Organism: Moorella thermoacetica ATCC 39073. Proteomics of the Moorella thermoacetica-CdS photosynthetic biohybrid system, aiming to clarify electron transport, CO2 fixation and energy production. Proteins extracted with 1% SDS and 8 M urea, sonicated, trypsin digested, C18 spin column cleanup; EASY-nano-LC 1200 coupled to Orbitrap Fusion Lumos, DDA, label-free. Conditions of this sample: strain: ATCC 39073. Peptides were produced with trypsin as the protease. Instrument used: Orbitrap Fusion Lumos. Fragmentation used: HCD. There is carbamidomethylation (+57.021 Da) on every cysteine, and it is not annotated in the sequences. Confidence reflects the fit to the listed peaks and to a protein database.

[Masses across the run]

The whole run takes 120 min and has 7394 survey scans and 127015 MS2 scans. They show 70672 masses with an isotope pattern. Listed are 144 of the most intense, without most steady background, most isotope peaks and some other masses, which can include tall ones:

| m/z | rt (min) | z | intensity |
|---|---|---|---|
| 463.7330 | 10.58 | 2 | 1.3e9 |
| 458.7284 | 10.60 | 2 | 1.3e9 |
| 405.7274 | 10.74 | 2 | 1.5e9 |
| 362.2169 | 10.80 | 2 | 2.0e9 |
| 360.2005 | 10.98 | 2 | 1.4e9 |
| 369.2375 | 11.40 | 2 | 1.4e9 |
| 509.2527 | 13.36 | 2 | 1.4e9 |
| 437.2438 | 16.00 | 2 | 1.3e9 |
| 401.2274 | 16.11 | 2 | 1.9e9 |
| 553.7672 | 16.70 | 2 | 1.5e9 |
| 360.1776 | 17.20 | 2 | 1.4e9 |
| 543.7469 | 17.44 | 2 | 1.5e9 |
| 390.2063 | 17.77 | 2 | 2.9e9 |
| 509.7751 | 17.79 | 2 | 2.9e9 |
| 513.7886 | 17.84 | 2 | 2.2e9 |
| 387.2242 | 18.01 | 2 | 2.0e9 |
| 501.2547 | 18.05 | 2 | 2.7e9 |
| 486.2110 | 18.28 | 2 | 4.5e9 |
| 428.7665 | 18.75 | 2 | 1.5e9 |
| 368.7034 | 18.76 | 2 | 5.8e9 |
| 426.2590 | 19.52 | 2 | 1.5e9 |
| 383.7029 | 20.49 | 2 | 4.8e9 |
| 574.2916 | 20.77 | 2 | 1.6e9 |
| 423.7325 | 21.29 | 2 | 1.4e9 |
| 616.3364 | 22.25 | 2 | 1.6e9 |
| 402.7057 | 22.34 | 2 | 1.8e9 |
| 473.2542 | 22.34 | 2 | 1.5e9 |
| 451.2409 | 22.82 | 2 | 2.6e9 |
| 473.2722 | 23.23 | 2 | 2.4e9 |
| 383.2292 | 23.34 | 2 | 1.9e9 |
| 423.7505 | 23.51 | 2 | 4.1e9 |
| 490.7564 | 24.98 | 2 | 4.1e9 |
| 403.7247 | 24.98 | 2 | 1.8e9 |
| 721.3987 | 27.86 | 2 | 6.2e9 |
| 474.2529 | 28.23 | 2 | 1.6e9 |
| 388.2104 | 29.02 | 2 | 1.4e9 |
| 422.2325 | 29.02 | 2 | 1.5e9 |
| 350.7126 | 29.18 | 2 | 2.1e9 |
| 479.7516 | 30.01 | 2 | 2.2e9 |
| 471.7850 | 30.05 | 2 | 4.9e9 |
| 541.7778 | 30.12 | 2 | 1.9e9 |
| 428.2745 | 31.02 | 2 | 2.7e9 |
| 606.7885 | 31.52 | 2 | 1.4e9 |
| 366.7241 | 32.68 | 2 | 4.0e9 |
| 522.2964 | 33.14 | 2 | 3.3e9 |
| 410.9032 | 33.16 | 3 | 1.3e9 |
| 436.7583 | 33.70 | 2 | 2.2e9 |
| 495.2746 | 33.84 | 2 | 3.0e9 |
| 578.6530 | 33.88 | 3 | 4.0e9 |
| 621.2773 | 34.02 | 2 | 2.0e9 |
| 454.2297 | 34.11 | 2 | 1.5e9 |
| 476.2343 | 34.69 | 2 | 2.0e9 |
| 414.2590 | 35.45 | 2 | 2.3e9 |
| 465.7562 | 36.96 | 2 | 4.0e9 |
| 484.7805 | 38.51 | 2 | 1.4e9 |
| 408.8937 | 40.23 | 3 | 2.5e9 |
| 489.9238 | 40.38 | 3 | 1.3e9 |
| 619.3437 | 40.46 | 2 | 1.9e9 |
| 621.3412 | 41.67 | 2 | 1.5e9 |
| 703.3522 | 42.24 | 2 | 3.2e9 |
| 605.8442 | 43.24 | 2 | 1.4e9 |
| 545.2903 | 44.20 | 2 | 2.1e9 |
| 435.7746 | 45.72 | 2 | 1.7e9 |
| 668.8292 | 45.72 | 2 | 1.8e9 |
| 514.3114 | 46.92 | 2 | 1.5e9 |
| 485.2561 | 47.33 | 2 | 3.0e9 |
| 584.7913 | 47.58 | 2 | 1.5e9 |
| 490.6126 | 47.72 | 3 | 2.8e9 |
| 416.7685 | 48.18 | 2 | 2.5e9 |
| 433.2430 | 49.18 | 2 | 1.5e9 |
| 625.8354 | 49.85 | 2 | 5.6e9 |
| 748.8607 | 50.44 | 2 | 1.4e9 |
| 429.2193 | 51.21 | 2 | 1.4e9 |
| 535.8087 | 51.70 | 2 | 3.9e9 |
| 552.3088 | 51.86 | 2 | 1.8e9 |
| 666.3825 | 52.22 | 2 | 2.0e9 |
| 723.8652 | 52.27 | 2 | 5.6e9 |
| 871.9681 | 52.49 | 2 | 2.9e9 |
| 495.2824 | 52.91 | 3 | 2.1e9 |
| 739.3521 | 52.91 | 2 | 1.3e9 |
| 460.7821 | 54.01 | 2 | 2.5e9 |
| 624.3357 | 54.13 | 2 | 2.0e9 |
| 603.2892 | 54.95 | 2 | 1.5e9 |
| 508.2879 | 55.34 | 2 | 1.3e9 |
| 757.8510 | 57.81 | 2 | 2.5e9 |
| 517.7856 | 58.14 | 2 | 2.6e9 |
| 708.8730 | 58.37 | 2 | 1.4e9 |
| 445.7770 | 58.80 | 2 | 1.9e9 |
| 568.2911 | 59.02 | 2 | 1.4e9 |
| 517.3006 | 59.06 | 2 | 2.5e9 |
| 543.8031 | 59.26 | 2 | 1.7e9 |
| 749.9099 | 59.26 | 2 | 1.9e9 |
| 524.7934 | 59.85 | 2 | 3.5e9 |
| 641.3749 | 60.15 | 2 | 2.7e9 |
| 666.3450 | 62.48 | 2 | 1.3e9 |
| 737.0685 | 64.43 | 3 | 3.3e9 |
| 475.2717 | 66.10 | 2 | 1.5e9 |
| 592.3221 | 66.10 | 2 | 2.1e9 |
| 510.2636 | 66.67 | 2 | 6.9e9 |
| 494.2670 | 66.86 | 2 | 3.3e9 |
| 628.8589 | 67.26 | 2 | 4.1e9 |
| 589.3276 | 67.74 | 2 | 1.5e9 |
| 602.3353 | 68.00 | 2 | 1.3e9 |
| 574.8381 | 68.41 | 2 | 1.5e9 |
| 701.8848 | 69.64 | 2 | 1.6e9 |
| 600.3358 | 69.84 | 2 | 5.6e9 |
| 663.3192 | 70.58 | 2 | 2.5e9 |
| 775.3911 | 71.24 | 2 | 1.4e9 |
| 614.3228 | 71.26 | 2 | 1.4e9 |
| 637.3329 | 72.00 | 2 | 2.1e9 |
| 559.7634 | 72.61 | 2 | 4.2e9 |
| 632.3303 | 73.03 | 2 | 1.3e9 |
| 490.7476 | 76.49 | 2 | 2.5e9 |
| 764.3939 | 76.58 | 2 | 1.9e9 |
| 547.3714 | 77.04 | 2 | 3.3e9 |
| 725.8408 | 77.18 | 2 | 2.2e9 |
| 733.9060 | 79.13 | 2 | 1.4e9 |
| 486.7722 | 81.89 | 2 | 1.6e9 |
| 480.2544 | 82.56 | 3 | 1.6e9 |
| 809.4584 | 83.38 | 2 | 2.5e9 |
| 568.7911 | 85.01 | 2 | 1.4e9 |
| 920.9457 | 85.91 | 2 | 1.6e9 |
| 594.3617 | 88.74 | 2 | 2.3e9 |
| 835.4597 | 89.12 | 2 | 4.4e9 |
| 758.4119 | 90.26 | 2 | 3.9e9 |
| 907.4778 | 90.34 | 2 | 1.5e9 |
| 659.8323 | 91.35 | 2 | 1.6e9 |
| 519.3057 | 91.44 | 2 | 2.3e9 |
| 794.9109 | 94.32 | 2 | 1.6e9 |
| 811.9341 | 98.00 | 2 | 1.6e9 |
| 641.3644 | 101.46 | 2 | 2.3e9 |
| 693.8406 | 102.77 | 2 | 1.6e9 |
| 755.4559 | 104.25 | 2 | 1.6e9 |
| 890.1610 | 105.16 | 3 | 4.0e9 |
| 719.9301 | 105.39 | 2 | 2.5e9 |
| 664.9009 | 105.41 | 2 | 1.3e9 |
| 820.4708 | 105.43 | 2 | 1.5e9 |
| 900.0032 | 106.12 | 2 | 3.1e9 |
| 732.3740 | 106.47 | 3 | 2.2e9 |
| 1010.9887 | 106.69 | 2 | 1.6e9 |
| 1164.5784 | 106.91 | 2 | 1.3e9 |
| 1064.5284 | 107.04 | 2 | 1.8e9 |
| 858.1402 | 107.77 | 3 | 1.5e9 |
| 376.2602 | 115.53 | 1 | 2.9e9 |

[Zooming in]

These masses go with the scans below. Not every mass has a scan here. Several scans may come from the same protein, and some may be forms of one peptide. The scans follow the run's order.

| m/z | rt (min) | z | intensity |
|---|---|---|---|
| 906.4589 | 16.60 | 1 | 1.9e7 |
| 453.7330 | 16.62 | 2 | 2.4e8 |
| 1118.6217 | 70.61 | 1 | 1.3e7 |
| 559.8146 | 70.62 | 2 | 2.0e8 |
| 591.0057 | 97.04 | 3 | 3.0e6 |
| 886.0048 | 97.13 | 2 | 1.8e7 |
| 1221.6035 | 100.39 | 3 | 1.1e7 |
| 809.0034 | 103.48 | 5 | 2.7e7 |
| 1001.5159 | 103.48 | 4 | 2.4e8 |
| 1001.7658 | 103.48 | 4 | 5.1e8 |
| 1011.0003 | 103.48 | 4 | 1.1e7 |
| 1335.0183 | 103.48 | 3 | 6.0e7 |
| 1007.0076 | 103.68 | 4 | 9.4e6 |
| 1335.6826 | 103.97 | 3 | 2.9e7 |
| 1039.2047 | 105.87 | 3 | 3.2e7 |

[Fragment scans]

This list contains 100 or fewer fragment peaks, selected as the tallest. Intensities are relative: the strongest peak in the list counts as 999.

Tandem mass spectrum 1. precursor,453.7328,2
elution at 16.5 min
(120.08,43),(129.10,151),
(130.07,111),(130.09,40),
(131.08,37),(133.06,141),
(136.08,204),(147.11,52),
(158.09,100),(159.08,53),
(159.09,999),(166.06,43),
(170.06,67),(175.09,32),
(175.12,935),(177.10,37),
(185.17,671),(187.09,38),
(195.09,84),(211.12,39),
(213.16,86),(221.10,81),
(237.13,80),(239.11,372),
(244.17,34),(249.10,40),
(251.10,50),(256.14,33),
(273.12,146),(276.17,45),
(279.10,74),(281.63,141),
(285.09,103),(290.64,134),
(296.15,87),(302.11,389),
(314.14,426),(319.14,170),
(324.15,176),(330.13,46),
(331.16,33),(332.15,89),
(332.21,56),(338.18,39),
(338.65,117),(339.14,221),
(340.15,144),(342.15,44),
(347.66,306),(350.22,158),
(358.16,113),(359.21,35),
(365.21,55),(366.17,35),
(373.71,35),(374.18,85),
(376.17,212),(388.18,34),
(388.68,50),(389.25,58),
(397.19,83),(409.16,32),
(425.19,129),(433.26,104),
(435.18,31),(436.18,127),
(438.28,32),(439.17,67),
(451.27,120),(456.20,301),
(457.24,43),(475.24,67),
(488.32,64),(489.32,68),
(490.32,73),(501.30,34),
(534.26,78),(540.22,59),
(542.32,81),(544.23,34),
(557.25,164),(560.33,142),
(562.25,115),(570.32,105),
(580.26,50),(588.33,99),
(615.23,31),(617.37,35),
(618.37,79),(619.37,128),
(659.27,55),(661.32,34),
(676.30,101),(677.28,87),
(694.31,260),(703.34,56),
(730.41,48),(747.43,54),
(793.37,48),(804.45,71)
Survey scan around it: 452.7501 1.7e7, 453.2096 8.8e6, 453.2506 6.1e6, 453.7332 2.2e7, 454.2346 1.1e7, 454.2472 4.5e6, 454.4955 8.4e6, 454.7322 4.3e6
Putative peptide: LVHTHWN
Probability: 0.99
Lower-ranked matches: none
Marked peaks: 133.06 y(1), 159.09 imm W, 185.17 a(2), 211.12 int(HT-CO), 213.16 b(2), 221.10 int(HT-H2O), 237.13 int(VH), 239.11 int(HT), 296.15 int(HW-CO), 302.11 y(2)-NH3, 319.14 y(2), 324.15 int(HW), 332.21 b(3)-H2O, 338.18 int(VHT), 338.65 y(5)-H2O 2+, 339.14 y(5)-NH3 2+, 347.66 y(5) 2+, 350.22 b(3), 358.16 int(HTH-H2O), 376.17 int(HTH), 388.18 y(6)-H2O 2+, 388.68 y(6)-NH3 2+, 397.19 y(6) 2+, 425.19 int(THW), 433.26 b(4)-H2O, 439.17 y(3)-NH3, 451.27 b(4), 456.20 y(3), 475.24 int(VHTH), 540.22 y(4)-NH3, 557.25 y(4), 560.33 a(5), 562.25 int(HTHW), 570.32 b(5)-H2O, 588.33 b(5), 676.30 y(5)-H2O, 677.28 y(5)-NH3, 694.31 y(5), 793.37 y(6)

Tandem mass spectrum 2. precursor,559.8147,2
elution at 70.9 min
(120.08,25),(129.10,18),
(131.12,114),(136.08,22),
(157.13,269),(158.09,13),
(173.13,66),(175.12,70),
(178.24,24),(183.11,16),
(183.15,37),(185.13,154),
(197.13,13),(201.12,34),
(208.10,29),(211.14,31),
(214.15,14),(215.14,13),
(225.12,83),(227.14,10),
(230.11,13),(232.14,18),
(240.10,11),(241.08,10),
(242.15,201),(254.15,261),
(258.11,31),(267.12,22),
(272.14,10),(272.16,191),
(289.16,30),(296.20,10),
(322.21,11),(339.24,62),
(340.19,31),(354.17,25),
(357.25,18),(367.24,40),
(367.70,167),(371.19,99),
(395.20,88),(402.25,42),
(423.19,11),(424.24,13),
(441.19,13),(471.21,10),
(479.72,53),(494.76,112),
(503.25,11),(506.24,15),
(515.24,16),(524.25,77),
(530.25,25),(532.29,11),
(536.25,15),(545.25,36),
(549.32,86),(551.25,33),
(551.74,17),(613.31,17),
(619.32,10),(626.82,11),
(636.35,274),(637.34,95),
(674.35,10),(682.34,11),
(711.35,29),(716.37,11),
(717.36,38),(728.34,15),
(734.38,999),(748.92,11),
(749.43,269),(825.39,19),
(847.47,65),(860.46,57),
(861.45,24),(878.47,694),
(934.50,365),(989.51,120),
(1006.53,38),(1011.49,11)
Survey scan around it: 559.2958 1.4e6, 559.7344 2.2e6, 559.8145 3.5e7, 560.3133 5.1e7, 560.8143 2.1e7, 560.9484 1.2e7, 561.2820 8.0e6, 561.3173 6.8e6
Putative peptide: ALSLPLEYGR
Probability: 0.99
Lower-ranked matches: none
Marked peaks: 136.08 imm Y, 157.13 a(2), 158.09 y(1)-NH3, 173.13 int(LS-CO), 175.12 y(1), 183.11 int(LS-H2O), 183.15 int(LP-CO), 185.13 b(2), 201.12 int(LS), 211.14 int(LP), 232.14 y(2), 254.15 b(3)-H2O, 272.16 b(3), 340.19 int(PLE), 367.24 b(4)-H2O, 367.70 y(6) 2+, 395.20 y(3), 424.24 y(7) 2+, 524.25 y(4), 619.32 y(5)-H2O, 637.34 y(5), 716.37 y(6)-H2O, 717.36 y(6)-NH3, 734.38 y(6), 847.47 y(7), 934.50 y(8)

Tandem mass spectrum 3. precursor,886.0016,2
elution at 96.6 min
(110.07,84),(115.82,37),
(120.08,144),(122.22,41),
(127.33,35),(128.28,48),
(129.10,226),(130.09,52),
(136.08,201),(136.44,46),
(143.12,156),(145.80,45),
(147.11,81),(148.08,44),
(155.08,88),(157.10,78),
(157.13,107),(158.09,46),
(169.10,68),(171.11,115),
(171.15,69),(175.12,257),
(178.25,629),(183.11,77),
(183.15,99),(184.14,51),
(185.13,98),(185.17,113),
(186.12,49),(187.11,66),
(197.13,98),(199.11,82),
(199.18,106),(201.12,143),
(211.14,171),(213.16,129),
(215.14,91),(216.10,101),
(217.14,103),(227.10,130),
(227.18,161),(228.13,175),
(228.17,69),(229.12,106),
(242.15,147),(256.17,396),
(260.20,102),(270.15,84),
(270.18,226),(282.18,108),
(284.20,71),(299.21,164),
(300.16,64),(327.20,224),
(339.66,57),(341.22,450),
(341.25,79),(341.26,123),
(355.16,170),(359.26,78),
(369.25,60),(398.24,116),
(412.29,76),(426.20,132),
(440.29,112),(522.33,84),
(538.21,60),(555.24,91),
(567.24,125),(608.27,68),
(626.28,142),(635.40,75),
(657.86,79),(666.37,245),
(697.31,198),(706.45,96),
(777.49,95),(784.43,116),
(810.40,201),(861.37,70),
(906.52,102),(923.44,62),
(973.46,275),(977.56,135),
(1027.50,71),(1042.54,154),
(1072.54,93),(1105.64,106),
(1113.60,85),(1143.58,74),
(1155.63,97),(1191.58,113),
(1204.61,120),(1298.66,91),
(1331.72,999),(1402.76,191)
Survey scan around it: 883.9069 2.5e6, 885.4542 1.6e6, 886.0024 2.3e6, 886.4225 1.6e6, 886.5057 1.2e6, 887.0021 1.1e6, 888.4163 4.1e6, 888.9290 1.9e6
Putative peptide: VGVIAPEQAEAALYVLK
Probability: 0.99
Lower-ranked matches: none
Marked peaks: 129.10 a(2), 130.09 y(1)-NH3, 136.08 imm Y, 147.11 y(1), 157.10 b(2), 228.17 a(3), 256.17 b(3), 260.20 y(2), 270.18 int(GVI), 282.18 int(IAP), 284.20 int(VIA), 341.22 int(GVIA), 355.16 int(PEQ), 359.26 y(3), 369.25 b(4), 412.29 a(5), 426.20 int(APEQ), 440.29 b(5), 522.33 y(4), 555.24 int(PEQAE), 626.28 int(PEQAEA), 635.40 y(5), 657.86 y(12)-NH3 2+, 666.37 y(12) 2+, 706.45 y(6), 777.49 y(7), 906.52 y(8), 977.56 y(9), 1105.64 y(10), 1331.72 y(12), 1402.76 y(13)

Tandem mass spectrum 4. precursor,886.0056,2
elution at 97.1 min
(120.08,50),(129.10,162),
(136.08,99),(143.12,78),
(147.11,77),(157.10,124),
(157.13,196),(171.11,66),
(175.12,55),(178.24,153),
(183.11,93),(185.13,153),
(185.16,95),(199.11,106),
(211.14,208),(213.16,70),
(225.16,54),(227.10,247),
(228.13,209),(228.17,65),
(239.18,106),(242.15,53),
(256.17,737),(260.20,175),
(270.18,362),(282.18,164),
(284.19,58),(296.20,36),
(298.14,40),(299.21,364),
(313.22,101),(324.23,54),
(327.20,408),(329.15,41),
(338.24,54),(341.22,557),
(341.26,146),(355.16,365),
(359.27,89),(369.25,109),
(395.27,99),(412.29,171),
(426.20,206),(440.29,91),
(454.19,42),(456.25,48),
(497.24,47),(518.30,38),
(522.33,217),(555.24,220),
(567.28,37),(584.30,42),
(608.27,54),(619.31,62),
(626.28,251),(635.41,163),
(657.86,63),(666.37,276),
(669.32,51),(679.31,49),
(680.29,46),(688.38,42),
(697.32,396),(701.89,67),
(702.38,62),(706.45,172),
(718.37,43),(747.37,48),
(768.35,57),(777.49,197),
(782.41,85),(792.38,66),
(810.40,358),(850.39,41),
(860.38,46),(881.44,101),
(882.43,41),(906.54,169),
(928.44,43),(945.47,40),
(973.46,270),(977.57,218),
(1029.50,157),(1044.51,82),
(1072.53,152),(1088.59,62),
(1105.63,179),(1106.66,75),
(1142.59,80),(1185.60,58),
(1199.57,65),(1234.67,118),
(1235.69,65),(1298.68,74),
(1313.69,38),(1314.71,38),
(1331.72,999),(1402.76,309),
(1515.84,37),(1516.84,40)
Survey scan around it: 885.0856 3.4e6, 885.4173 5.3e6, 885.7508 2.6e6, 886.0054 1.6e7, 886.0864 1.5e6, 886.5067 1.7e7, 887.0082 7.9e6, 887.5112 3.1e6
The same precursor as scan 3 and at about the same time. Shared peaks include that scan's y(5), y(6), y(7), y(9), y(10), y(12), y(12) 2+ and y(13).
Putative peptide: VGVIAPEQAEAALYVLK
Probability: 0.99
Lower-ranked matches: none
Marked peaks: 129.10 a(2), 136.08 imm Y, 147.11 y(1), 157.10 b(2), 228.17 a(3), 256.17 b(3), 260.20 y(2), 270.18 int(GVI), 282.18 int(IAP), 298.14 int(APE), 329.15 int(EQA), 341.22 int(GVIA), 341.26 y(3)-H2O, 355.16 int(PEQ), 359.27 y(3), 369.25 b(4), 412.29 a(5), 426.20 int(APEQ), 440.29 b(5), 522.33 y(4), 555.24 int(PEQAE), 626.28 int(PEQAEA), 635.41 y(5), 666.37 y(12) 2+, 701.89 y(13) 2+, 706.45 y(6), 777.49 y(7), 977.57 y(9), 1088.59 y(10)-NH3, 1105.63 y(10), 1234.67 y(11), 1314.71 y(12)-NH3, 1331.72 y(12), 1402.76 y(13), 1515.84 y(14), 1516.84 y(14) iso1

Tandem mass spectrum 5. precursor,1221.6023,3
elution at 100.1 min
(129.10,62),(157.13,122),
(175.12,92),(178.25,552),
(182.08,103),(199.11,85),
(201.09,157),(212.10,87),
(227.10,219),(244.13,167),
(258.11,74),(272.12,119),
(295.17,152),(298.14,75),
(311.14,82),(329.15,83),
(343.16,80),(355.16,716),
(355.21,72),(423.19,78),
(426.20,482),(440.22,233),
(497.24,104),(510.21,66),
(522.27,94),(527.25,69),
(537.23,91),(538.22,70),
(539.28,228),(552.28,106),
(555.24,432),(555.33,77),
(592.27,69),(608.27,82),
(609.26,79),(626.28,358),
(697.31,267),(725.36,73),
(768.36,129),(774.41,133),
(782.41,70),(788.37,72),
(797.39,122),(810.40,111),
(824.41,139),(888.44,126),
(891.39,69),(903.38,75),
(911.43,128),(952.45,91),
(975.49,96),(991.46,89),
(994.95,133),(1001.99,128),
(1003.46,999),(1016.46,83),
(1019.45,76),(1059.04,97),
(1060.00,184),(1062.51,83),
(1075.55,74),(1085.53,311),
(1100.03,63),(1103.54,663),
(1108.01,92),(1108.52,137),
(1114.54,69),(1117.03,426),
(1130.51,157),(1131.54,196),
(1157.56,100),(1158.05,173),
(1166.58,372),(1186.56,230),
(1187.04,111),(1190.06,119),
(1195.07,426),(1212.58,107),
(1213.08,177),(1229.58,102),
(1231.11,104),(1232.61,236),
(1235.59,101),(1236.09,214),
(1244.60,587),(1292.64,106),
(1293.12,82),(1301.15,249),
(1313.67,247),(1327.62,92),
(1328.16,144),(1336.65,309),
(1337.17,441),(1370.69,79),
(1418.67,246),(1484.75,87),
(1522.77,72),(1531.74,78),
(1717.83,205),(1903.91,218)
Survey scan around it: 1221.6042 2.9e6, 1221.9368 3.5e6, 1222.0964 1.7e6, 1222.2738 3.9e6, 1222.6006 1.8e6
Putative peptide: LVHTHWNSQPLGNYDQDLNVGVIAPEQAEAALY
Probability: 0.99
Lower-ranked matches: none
Marked peaks: 182.08 y(1), 199.11 int(PE-CO), 201.09 int(AE), 227.10 int(PE), 258.11 int(EQ), 272.12 int(AEA), 295.17 y(2), 298.14 int(APE), 311.14 int(EQA-H2O), 329.15 int(EQA), 343.16 int(DLN), 355.16 int(PEQ), 426.20 int(APEQ), 552.28 b(9) 2+, 555.24 int(PEQAE), 626.28 int(PEQAEA), 774.41 b(6), 824.41 b(14) 2+, 888.44 b(7), 975.49 b(8), 991.46 y(9), 994.95 b(17)-NH3 2+, 1003.46 b(17) 2+, 1060.00 b(18) 2+, 1062.51 y(10), 1085.53 b(9)-H2O, 1103.54 b(9), 1108.01 b(19)-H2O 2+, 1108.52 b(19)-NH3 2+, 1117.03 b(19) 2+, 1157.56 b(20)-H2O 2+, 1158.05 b(20)-NH3 2+, 1166.58 b(20) 2+, 1186.56 b(21)-NH3 2+, 1195.07 b(21) 2+, 1235.59 b(22)-H2O 2+, 1236.09 b(22)-NH3 2+, 1244.60 b(22) 2+, 1292.64 b(23)-NH3 2+, 1301.15 b(23) 2+, 1313.67 b(11), 1328.16 b(24)-NH3 2+, 1336.65 b(24) 2+, 1370.69 b(12), 1484.75 b(13)

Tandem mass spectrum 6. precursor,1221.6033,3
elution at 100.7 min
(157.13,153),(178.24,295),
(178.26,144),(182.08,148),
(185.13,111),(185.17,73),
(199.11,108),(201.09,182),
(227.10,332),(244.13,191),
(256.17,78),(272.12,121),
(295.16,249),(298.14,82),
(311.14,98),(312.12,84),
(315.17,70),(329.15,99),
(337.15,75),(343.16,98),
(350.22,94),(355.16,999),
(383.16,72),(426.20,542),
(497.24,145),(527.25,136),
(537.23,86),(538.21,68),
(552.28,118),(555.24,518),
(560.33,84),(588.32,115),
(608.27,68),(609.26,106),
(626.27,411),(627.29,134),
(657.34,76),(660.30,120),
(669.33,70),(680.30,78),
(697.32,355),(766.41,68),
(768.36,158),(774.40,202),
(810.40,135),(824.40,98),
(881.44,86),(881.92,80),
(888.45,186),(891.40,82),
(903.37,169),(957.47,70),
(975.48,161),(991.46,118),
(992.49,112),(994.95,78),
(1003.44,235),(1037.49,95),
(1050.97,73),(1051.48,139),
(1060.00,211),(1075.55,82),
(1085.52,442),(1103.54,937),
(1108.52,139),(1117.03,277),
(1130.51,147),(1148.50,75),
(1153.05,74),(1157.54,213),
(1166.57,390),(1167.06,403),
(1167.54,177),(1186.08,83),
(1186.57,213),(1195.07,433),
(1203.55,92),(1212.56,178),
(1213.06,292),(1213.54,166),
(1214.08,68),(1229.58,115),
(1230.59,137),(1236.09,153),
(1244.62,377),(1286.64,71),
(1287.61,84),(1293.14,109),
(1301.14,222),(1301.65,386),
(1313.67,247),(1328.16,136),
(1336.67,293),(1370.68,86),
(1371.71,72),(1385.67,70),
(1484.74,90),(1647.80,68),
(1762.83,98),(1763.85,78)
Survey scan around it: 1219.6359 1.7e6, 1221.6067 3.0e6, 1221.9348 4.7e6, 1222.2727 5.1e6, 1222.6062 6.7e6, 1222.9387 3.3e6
The same precursor as scan 5. Recurring here: that scan's b(20) 2+, b(21) 2+, b(22) 2+, b(23) 2+, b(24) 2+, y(1), y(2) and y(9).
Putative peptide: LVHTHWNSQPLGNYDQDLNVGVIAPEQAEAALY
Probability: 0.99
Lower-ranked matches: none
Marked peaks: 157.13 int(IA-CO), 182.08 y(1), 185.13 int(IA), 185.17 a(2), 199.11 int(PE-CO), 201.09 int(AE), 227.10 int(PE), 256.17 int(VGV), 272.12 int(AEA), 295.16 y(2), 298.14 int(APE), 311.14 int(EQA-H2O), 329.15 int(EQA), 337.15 int(PEQ-H2O), 343.16 int(DLN), 350.22 b(3), 355.16 int(PEQ), 426.20 int(APEQ), 552.28 b(9) 2+, 555.24 int(PEQAE), 560.33 a(5), 588.32 b(5), 626.27 int(PEQAEA), 657.34 b(11) 2+, 774.40 b(6), 824.40 b(14) 2+, 881.92 b(15) 2+, 888.45 b(7), 957.47 b(8)-H2O, 975.48 b(8), 991.46 y(9), 994.95 b(17)-NH3 2+, 1003.44 b(17) 2+, 1051.48 b(18)-NH3 2+, 1060.00 b(18) 2+, 1075.55 a(9), 1085.52 b(9)-H2O, 1103.54 b(9), 1108.52 b(19)-NH3 2+, 1117.03 b(19) 2+, 1157.54 b(20)-H2O 2+, 1166.57 b(20) 2+, 1186.08 b(21)-H2O 2+, 1186.57 b(21)-NH3 2+, 1195.07 b(21) 2+, 1236.09 b(22)-NH3 2+, 1244.62 b(22) 2+, 1301.14 b(23) 2+, 1301.65 b(23) 2+ iso1, 1313.67 b(11), 1328.16 b(24)-NH3 2+, 1336.67 b(24) 2+, 1370.68 b(12), 1484.74 b(13), 1647.80 b(14), 1762.83 b(15)

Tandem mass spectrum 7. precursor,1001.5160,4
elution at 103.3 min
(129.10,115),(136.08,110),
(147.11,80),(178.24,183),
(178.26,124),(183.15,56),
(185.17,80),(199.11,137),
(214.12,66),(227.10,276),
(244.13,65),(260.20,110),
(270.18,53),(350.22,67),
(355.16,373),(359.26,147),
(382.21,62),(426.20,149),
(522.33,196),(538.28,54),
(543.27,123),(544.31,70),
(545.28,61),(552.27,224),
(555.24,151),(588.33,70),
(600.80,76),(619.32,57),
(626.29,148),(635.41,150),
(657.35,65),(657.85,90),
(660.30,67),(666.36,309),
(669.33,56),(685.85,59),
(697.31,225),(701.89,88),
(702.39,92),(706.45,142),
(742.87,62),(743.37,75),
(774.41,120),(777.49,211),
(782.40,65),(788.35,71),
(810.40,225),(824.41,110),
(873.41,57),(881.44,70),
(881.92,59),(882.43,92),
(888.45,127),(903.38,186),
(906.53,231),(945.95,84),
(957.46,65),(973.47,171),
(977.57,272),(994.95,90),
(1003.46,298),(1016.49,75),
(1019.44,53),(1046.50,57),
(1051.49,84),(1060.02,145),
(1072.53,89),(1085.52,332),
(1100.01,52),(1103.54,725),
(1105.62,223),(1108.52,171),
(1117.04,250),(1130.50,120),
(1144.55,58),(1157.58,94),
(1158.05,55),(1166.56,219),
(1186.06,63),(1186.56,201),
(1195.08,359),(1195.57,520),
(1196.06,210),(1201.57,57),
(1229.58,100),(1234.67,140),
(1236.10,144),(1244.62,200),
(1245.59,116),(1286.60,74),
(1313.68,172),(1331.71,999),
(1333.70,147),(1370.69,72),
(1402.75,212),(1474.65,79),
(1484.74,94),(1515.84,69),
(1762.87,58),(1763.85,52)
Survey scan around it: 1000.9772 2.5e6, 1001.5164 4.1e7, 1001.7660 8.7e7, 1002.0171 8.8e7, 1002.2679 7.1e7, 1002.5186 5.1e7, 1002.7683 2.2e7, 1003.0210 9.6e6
Relative to scan 6, the neutral mass is about 340.25 Da heavier. Shared peaks include that scan's b(14) 2+, b(15) 2+, b(17) 2+, b(18) 2+, b(19) 2+, b(20) 2+, b(21) 2+ and b(22) 2+. Moved by the same mass: scan 6's y(1) to 522.33 (y(4) here), y(2) to 635.41 (y(5) here), y(9) to 1331.71 (y(12) here).
Putative peptide: LVHTHWNSQPLGNYDQDLNVGVIAPEQAEAALYVLK
Probability: 0.99
Lower-ranked matches: none
Marked peaks: 129.10 y(1)-H2O, 136.08 imm Y, 147.11 y(1), 185.17 a(2), 199.11 int(PE-CO), 214.12 int(NV), 227.10 int(PE), 260.20 y(2), 270.18 int(GVI), 350.22 b(3), 355.16 int(PEQ), 359.26 y(3), 426.20 int(APEQ), 522.33 y(4), 543.27 b(9)-H2O 2+, 544.31 y(10)-H2O 2+, 545.28 int(PLGNY), 552.27 b(9) 2+, 555.24 int(PEQAE), 588.33 b(5), 600.80 b(10) 2+, 635.41 y(5), 657.35 b(11) 2+, 657.85 y(12)-NH3 2+, 660.30 int(PLGNYD), 666.36 y(12) 2+, 685.85 b(12) 2+, 701.89 y(13) 2+, 702.39 y(13) 2+ iso1, 706.45 y(6), 742.87 b(13) 2+, 743.37 b(13) 2+ iso1, 774.41 b(6), 777.49 y(7), 824.41 b(14) 2+, 873.41 b(15)-NH3 2+, 881.92 b(15) 2+, 882.43 b(15) 2+ iso1, 888.45 b(7), 906.53 y(8), 945.95 b(16) 2+, 957.46 b(8)-H2O, 977.57 y(9), 994.95 b(17)-NH3 2+, 1003.46 b(17) 2+, 1051.49 b(18)-NH3 2+, 1060.02 b(18) 2+, 1085.52 b(9)-H2O, 1103.54 b(9), 1105.62 y(10), 1108.52 b(19)-NH3 2+, 1117.04 b(19) 2+, 1158.05 b(20)-NH3 2+, 1166.56 b(20) 2+, 1186.06 b(21)-H2O 2+, 1186.56 b(21)-NH3 2+, 1195.08 b(21) 2+, 1234.67 y(11), 1236.10 b(22)-NH3 2+, 1244.62 b(22) 2+, 1313.68 b(11), 1331.71 y(12), 1370.69 b(12), 1402.75 y(13), 1484.74 b(13), 1515.84 y(14)

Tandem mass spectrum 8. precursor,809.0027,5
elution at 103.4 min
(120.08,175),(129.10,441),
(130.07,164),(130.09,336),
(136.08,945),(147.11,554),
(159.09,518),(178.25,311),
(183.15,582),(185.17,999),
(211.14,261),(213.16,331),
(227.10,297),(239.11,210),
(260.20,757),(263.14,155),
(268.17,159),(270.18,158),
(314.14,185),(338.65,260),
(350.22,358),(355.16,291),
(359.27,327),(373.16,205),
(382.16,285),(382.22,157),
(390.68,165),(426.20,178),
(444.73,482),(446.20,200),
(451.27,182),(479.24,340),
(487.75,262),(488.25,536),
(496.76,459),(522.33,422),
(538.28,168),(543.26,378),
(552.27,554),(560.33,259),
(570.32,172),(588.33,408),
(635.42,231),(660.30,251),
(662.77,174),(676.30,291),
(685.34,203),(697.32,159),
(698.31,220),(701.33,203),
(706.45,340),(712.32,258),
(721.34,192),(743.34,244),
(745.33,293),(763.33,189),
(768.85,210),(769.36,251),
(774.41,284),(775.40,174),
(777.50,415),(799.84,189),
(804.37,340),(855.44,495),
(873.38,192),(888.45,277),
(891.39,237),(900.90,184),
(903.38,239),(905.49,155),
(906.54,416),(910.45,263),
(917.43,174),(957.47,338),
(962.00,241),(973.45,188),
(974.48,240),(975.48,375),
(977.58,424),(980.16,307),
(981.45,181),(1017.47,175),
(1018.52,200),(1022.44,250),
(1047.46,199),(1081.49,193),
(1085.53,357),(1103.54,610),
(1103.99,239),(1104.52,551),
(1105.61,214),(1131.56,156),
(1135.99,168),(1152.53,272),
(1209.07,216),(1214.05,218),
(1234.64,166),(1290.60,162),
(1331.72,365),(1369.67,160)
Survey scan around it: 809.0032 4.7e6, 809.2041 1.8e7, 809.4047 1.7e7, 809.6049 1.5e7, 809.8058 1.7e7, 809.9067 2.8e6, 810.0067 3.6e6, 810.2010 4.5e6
Compared with scan 7, this peptide measures about 37.94 Da heavier. Recurring here: that scan's y(3), y(4), y(5), y(6), y(8), y(9), y(10) and y(12). Moved by the same mass, divided by the ion's charge: that scan's b(15) 2+ to 900.90, b(17) 2+ to 1022.44, b(19) 2+ to 1135.99, b(21) 2+ to 1214.05.
Putative peptide: LVHTHWNSQPLGNYDQDLNVGVIAPEQAEAALYVLK, carrying a calcium ion in place of two protons (+37.947 Da) at an undetermined site
Probability: 0.90
Lower-ranked matches: none
Marked peaks: 129.10 y(1)-H2O, 130.09 y(1)-NH3, 136.08 imm Y, 147.11 y(1), 159.09 imm W, 183.15 int(PL-CO), 185.17 a(2), 211.14 int(PL), 213.16 b(2), 227.10 int(PE), 239.11 int(HT), 260.20 y(2), 263.14 int(YV), 268.17 int(PLG), 270.18 int(GVI), 350.22 b(3), 355.16 int(PEQ), 359.27 y(3), 426.20 int(APEQ), 444.73 b(7) 2+, 451.27 b(4), 479.24 b(8)-H2O 2+, 488.25 b(8) 2+, 522.33 y(4), 543.26 b(9)-H2O 2+, 552.27 b(9) 2+, 560.33 a(5), 570.32 b(5)-H2O, 588.33 b(5), 635.42 y(5), 706.45 y(6), 774.41 b(6), 888.45 b(7), 900.90 b(15) 2+, 906.54 y(8), 957.47 b(8)-H2O, 975.48 b(8), 977.58 y(9), 1022.44 b(17) 2+, 1085.53 b(9)-H2O, 1103.54 b(9), 1105.61 y(10), 1135.99 b(19) 2+, 1214.05 b(21) 2+, 1331.72 y(12)

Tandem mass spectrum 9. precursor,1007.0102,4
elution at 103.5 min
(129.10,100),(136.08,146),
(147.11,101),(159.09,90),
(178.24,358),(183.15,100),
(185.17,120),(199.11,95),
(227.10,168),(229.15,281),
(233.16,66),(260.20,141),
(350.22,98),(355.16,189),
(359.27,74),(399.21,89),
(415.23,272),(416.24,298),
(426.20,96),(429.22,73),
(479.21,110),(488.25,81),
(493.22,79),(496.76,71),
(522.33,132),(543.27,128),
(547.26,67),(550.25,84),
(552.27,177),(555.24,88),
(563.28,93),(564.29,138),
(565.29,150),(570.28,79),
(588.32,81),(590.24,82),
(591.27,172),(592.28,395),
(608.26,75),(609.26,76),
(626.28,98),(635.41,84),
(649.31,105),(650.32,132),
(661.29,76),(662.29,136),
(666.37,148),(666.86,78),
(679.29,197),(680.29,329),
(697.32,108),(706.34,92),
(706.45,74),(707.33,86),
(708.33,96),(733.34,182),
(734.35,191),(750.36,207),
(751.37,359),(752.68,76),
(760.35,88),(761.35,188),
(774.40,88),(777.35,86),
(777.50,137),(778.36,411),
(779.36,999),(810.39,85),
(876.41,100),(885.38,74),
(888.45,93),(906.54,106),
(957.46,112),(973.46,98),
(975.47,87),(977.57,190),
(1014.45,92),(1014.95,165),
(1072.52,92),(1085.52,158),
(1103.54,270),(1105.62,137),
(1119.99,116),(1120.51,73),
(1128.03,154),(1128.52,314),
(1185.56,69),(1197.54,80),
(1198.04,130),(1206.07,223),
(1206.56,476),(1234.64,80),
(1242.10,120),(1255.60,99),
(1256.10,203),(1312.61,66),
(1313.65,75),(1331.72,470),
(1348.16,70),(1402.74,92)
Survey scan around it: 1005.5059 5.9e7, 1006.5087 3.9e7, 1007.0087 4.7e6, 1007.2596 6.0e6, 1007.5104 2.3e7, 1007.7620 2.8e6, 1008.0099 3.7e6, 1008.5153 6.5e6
Compared with scan 7, the neutral mass is about 21.98 Da heavier. Recurring here: scan 7's y(6), y(7), y(8), y(9), y(10), y(12), y(12) 2+ and y(13). Shifted by that mass, divided by the ion's charge: that scan's b(17) 2+ to 1014.45, b(19) 2+ to 1128.03, b(21) 2+ to 1206.07, b(22) 2+ to 1255.60.
Putative peptide: LVHTHWNSQPLGNYDQDLNVGVIAPEQAEAALYVLK + a sodium ion in place of a proton (+21.982 Da) (site open)
Probability: 0.90
Lower-ranked matches: none
Marked peaks: 129.10 y(1)-H2O, 136.08 imm Y, 147.11 y(1), 159.09 imm W, 185.17 a(2), 260.20 y(2), 350.22 b(3), 355.16 int(PEQ), 359.27 y(3), 426.20 int(APEQ), 488.25 b(8) 2+, 522.33 y(4), 543.27 b(9)-H2O 2+, 552.27 b(9) 2+, 555.24 int(PEQAE), 588.32 b(5), 592.28 b(10)-NH3 2+, 626.28 int(PEQAEA), 635.41 y(5), 666.37 y(12) 2+, 706.45 y(6), 774.40 b(6), 777.50 y(7), 888.45 b(7), 906.54 y(8), 957.46 b(8)-H2O, 975.47 b(8), 977.57 y(9), 1014.45 b(17) 2+, 1014.95 b(17) 2+ iso1, 1085.52 b(9)-H2O, 1103.54 b(9), 1105.62 y(10), 1128.03 b(19) 2+, 1197.54 b(21)-NH3 2+, 1198.04 b(21)-NH3 2+ iso1, 1206.07 b(21) 2+, 1255.60 b(22) 2+, 1256.10 b(22) 2+ iso1, 1331.72 y(12), 1348.16 y(25)-NH3 2+, 1402.74 y(13)

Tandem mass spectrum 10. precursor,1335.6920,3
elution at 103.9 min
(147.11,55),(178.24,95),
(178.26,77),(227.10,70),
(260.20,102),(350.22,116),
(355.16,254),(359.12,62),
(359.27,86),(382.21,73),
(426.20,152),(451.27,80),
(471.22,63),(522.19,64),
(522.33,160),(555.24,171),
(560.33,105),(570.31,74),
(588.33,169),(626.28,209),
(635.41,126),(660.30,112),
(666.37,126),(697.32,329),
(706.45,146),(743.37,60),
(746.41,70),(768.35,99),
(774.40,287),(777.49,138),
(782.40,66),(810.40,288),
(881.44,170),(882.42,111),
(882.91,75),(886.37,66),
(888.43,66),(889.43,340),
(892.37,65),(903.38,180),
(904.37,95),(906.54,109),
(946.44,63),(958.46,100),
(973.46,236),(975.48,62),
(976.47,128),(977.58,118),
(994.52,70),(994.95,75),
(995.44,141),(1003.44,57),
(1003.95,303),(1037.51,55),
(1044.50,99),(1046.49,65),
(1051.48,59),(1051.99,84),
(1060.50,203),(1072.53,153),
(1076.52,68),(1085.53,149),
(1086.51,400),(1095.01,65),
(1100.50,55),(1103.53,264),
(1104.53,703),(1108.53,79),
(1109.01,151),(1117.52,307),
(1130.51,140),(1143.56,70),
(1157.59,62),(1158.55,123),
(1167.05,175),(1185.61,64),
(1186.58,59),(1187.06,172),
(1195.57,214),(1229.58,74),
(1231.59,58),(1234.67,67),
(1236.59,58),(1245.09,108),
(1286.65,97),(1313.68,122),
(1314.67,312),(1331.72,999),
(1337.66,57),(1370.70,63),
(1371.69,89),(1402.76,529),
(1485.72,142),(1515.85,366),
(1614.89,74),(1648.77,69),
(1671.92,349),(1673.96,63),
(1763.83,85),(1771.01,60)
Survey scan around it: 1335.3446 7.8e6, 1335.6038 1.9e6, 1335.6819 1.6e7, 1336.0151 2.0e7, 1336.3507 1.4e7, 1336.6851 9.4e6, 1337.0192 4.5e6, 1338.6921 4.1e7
Putative peptide: LVHTHWN(deam)SQPLGNYDQDLNVGVIAPEQAEAALYVLK selected as M+1
Probability: 0.85
Lower-ranked matches: none
Marked peaks: 147.11 y(1), 227.10 int(PE), 260.20 y(2), 350.22 b(3), 355.16 int(PEQ), 359.12 int(DQD), 359.27 y(3), 382.21 int(PLGN), 426.20 int(APEQ), 451.27 b(4), 471.22 int(QDLN), 522.19 int(YDQD), 522.33 y(4), 555.24 int(PEQAE), 560.33 a(5), 570.31 b(5)-H2O, 588.33 b(5), 626.28 int(PEQAEA), 635.41 y(5), 660.30 int(PLGNYD), 666.37 y(12) 2+, 706.45 y(6), 743.37 b(13) 2+, 746.41 a(6), 774.40 b(6), 777.49 y(7), 882.42 b(15) 2+, 889.43 b(7), 906.54 y(8), 946.44 b(16) 2+, 958.46 b(8)-H2O, 976.47 b(8), 994.95 b(17)-H2O 2+, 995.44 b(17)-NH3 2+, 1003.95 b(17) 2+, 1051.48 b(18)-H2O 2+, 1051.99 b(18)-NH3 2+, 1060.50 b(18) 2+, 1086.51 b(9)-H2O, 1104.53 b(9), 1108.53 b(19)-H2O 2+, 1109.01 b(19)-NH3 2+, 1117.52 b(19) 2+, 1167.05 b(20) 2+, 1187.06 b(21)-NH3 2+, 1195.57 b(21) 2+, 1234.67 y(11), 1236.59 b(22)-NH3 2+, 1245.09 b(22) 2+, 1314.67 b(11), 1331.72 y(12), 1371.69 b(12), 1402.76 y(13), 1485.72 b(13), 1515.85 y(14), 1614.89 y(15), 1648.77 b(14), 1671.92 y(16), 1763.83 b(15), 1771.01 y(17)

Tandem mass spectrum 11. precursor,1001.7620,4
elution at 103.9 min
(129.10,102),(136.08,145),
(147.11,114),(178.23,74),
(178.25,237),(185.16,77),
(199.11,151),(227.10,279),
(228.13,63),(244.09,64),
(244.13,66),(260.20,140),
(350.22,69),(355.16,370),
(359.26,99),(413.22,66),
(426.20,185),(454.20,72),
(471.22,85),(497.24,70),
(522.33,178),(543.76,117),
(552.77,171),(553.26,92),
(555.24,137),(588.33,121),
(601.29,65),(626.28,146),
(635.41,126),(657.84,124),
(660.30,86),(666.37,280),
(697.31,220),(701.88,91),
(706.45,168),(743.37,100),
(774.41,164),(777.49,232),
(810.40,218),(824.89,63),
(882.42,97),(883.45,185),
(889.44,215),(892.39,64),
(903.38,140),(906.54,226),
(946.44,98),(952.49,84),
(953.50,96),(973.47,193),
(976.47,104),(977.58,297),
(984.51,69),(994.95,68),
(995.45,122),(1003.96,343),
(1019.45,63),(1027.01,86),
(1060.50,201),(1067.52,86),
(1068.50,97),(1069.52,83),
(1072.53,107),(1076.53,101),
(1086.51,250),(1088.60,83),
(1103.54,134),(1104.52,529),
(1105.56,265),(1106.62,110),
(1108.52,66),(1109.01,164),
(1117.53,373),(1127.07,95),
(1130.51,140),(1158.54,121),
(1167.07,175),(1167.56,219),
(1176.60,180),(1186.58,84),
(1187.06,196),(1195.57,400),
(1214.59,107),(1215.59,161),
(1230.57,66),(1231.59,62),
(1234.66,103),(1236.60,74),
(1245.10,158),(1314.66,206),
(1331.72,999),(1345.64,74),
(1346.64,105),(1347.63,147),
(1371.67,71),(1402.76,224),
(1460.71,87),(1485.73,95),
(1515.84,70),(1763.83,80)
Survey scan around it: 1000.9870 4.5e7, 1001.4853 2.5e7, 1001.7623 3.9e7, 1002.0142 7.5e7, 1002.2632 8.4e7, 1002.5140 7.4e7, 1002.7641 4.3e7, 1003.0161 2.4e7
Relative to scan 7, the neutral mass is about 0.98 Da heavier. Recurring here: that scan's y(8), y(9), y(11), y(12), y(12) 2+, y(13), y(13) 2+ and y(14). Moved by the same mass, divided by the ion's charge: scan 7's b(7) to 889.44, b(9) to 1104.52, b(9) 2+ to 552.77, b(10) 2+ to 601.29, b(11) to 1314.66.
Putative peptide: LVHTHWN(deam)SQPLGNYDQDLNVGVIAPEQAEAALYVLK
Probability: 0.98
Lower-ranked matches: none
Marked peaks: 129.10 y(1)-H2O, 136.08 imm Y, 147.11 y(1), 185.16 a(2), 199.11 int(PE-CO), 227.10 int(PE), 228.13 int(LN), 244.09 int(DQ), 260.20 y(2), 350.22 b(3), 355.16 int(PEQ), 359.26 y(3), 426.20 int(APEQ), 471.22 int(QDLN), 522.33 y(4), 543.76 b(9)-H2O 2+, 552.77 b(9) 2+, 588.33 b(5), 601.29 b(10) 2+, 626.28 int(PEQAEA), 635.41 y(5), 657.84 b(11) 2+, 660.30 int(PLGNYD), 666.37 y(12) 2+, 701.88 y(13) 2+, 706.45 y(6), 743.37 b(13) 2+, 774.41 b(6), 777.49 y(7), 824.89 b(14) 2+, 882.42 b(15) 2+, 889.44 b(7), 906.54 y(8), 946.44 b(16) 2+, 976.47 b(8), 977.58 y(9), 994.95 b(17)-H2O 2+, 995.45 b(17)-NH3 2+, 1003.96 b(17) 2+, 1060.50 b(18) 2+, 1076.53 b(29) 3+, 1086.51 b(9)-H2O, 1088.60 y(10)-NH3, 1104.52 b(9), 1108.52 b(19)-H2O 2+, 1109.01 b(19)-NH3 2+, 1117.53 b(19) 2+, 1158.54 b(20)-NH3 2+, 1167.07 b(20) 2+, 1187.06 b(21)-NH3 2+, 1195.57 b(21) 2+, 1234.66 y(11), 1236.60 b(22)-NH3 2+, 1245.10 b(22) 2+, 1314.66 b(11), 1331.72 y(12), 1371.67 b(12), 1402.76 y(13), 1485.73 b(13), 1515.84 y(14), 1763.83 b(15)

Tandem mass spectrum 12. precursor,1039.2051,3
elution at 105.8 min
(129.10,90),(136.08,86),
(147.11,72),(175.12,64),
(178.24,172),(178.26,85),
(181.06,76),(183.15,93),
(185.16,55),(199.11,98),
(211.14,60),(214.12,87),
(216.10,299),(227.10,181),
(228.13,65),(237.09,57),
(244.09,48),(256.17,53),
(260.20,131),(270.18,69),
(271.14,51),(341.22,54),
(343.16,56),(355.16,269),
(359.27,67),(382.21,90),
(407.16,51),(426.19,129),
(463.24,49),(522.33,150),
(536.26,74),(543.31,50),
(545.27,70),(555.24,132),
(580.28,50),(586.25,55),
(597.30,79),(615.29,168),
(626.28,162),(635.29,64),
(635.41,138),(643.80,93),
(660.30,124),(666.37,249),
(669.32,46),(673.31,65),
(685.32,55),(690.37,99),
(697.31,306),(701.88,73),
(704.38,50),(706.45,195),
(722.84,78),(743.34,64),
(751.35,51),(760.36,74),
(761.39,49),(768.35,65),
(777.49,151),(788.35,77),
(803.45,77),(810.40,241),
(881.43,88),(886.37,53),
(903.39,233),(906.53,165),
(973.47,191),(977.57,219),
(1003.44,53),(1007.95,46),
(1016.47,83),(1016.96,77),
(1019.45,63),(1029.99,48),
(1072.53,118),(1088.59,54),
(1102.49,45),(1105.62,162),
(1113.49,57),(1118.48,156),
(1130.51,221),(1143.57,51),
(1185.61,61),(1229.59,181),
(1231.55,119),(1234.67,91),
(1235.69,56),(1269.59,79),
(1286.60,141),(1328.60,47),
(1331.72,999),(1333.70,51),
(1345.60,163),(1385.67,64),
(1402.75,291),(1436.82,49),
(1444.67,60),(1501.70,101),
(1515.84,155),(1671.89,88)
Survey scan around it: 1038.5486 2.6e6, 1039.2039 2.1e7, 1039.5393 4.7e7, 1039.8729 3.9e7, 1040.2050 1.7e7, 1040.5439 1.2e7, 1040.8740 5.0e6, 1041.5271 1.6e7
Relative to scan 7, the neutral mass is about 887.44 Da lighter. The peaks in common include scan 7's y(9), y(10), y(11), y(12), y(12) 2+, y(13), y(13) 2+ and y(14). Shifted by that mass: scan 7's b(9) to 216.10 (b(2) here), b(13) to 597.30 (b(6) here).
Putative peptide: SQPLGNYDQDLNVGVIAPEQAEAALYVLK
Probability: 0.99
Lower-ranked matches: none
Marked peaks: 129.10 y(1)-H2O, 136.08 imm Y, 147.11 y(1), 183.15 int(PL-CO), 199.11 int(PE-CO), 211.14 int(PL), 214.12 int(NV), 216.10 b(2), 227.10 int(PE), 228.13 int(LN), 244.09 int(DQ), 256.17 int(VGV), 260.20 y(2), 270.18 int(GVI), 271.14 int(NVG), 341.22 int(GVIA), 343.16 int(DLN), 355.16 int(PEQ), 359.27 y(3), 382.21 int(PLGN), 407.16 int(YDQ), 522.33 y(4), 545.27 int(PLGNY), 555.24 int(PEQAE), 580.28 b(6)-NH3, 597.30 b(6), 626.28 int(PEQAEA), 635.41 y(5), 660.30 int(PLGNYD), 666.37 y(12) 2+, 701.88 y(13) 2+, 706.45 y(6), 743.34 b(7)-NH3, 760.36 b(7), 777.49 y(7), 906.53 y(8), 977.57 y(9), 1003.44 b(9), 1088.59 y(10)-NH3, 1105.62 y(10), 1118.48 b(10), 1231.55 b(11), 1234.67 y(11), 1331.72 y(12), 1345.60 b(12), 1402.75 y(13), 1444.67 b(13), 1501.70 b(14), 1515.84 y(14)

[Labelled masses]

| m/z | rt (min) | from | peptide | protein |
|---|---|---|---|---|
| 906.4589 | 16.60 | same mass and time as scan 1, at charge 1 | LVHTHWN | Xylose isomerase (Q2RGW7) |
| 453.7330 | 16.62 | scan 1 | LVHTHWN | Xylose isomerase (Q2RGW7) |
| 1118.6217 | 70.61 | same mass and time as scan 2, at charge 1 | ALSLPLEYGR | Xylose isomerase (Q2RGW7) |
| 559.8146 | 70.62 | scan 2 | ALSLPLEYGR | Xylose isomerase (Q2RGW7) |
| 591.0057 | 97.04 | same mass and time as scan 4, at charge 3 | VGVIAPEQAEAALYVLK | Xylose isomerase (Q2RGW7) |
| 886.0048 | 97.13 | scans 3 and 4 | VGVIAPEQAEAALYVLK | Xylose isomerase (Q2RGW7) |
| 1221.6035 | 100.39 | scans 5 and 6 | LVHTHWNSQPLGNYDQDLNVGVIAPEQAEAALY | Xylose isomerase (Q2RGW7) |
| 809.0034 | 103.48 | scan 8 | LVHTHWNSQPLGNYDQDLNVGVIAPEQAEAALYVLK with a calcium ion in place of two protons (+37.947 Da); the site is not settled | Xylose isomerase (Q2RGW7) |
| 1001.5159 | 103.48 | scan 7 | LVHTHWNSQPLGNYDQDLNVGVIAPEQAEAALYVLK | Xylose isomerase (Q2RGW7) |
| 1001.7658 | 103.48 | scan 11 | LVHTHWN(deam)SQPLGNYDQDLNVGVIAPEQAEAALYVLK | Xylose isomerase (Q2RGW7) |
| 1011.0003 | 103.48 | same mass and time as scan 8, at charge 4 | LVHTHWNSQPLGNYDQDLNVGVIAPEQAEAALYVLK plus a calcium ion in place of two protons (+37.947 Da), site not determined | Xylose isomerase (Q2RGW7) |
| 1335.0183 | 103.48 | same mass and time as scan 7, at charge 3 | LVHTHWNSQPLGNYDQDLNVGVIAPEQAEAALYVLK | Xylose isomerase (Q2RGW7) |
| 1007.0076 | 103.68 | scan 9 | LVHTHWNSQPLGNYDQDLNVGVIAPEQAEAALYVLK with a sodium ion in place of a proton (+21.982 Da); the site is not settled | Xylose isomerase (Q2RGW7) |
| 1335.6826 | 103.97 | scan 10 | LVHTHWN(deam)SQPLGNYDQDLNVGVIAPEQAEAALYVLK selected as M+1 | Xylose isomerase (Q2RGW7) |
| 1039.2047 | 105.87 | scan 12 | SQPLGNYDQDLNVGVIAPEQAEAALYVLK | Xylose isomerase (Q2RGW7) |

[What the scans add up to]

- Scans 1, 2, 3, 4, 5, 6, 7, 8, 9, 10, 11 and 12: 6 peptides of Xylose isomerase (Moth_2026, Q2RGW7). These scans cover residues 253-298 of its 380 residues.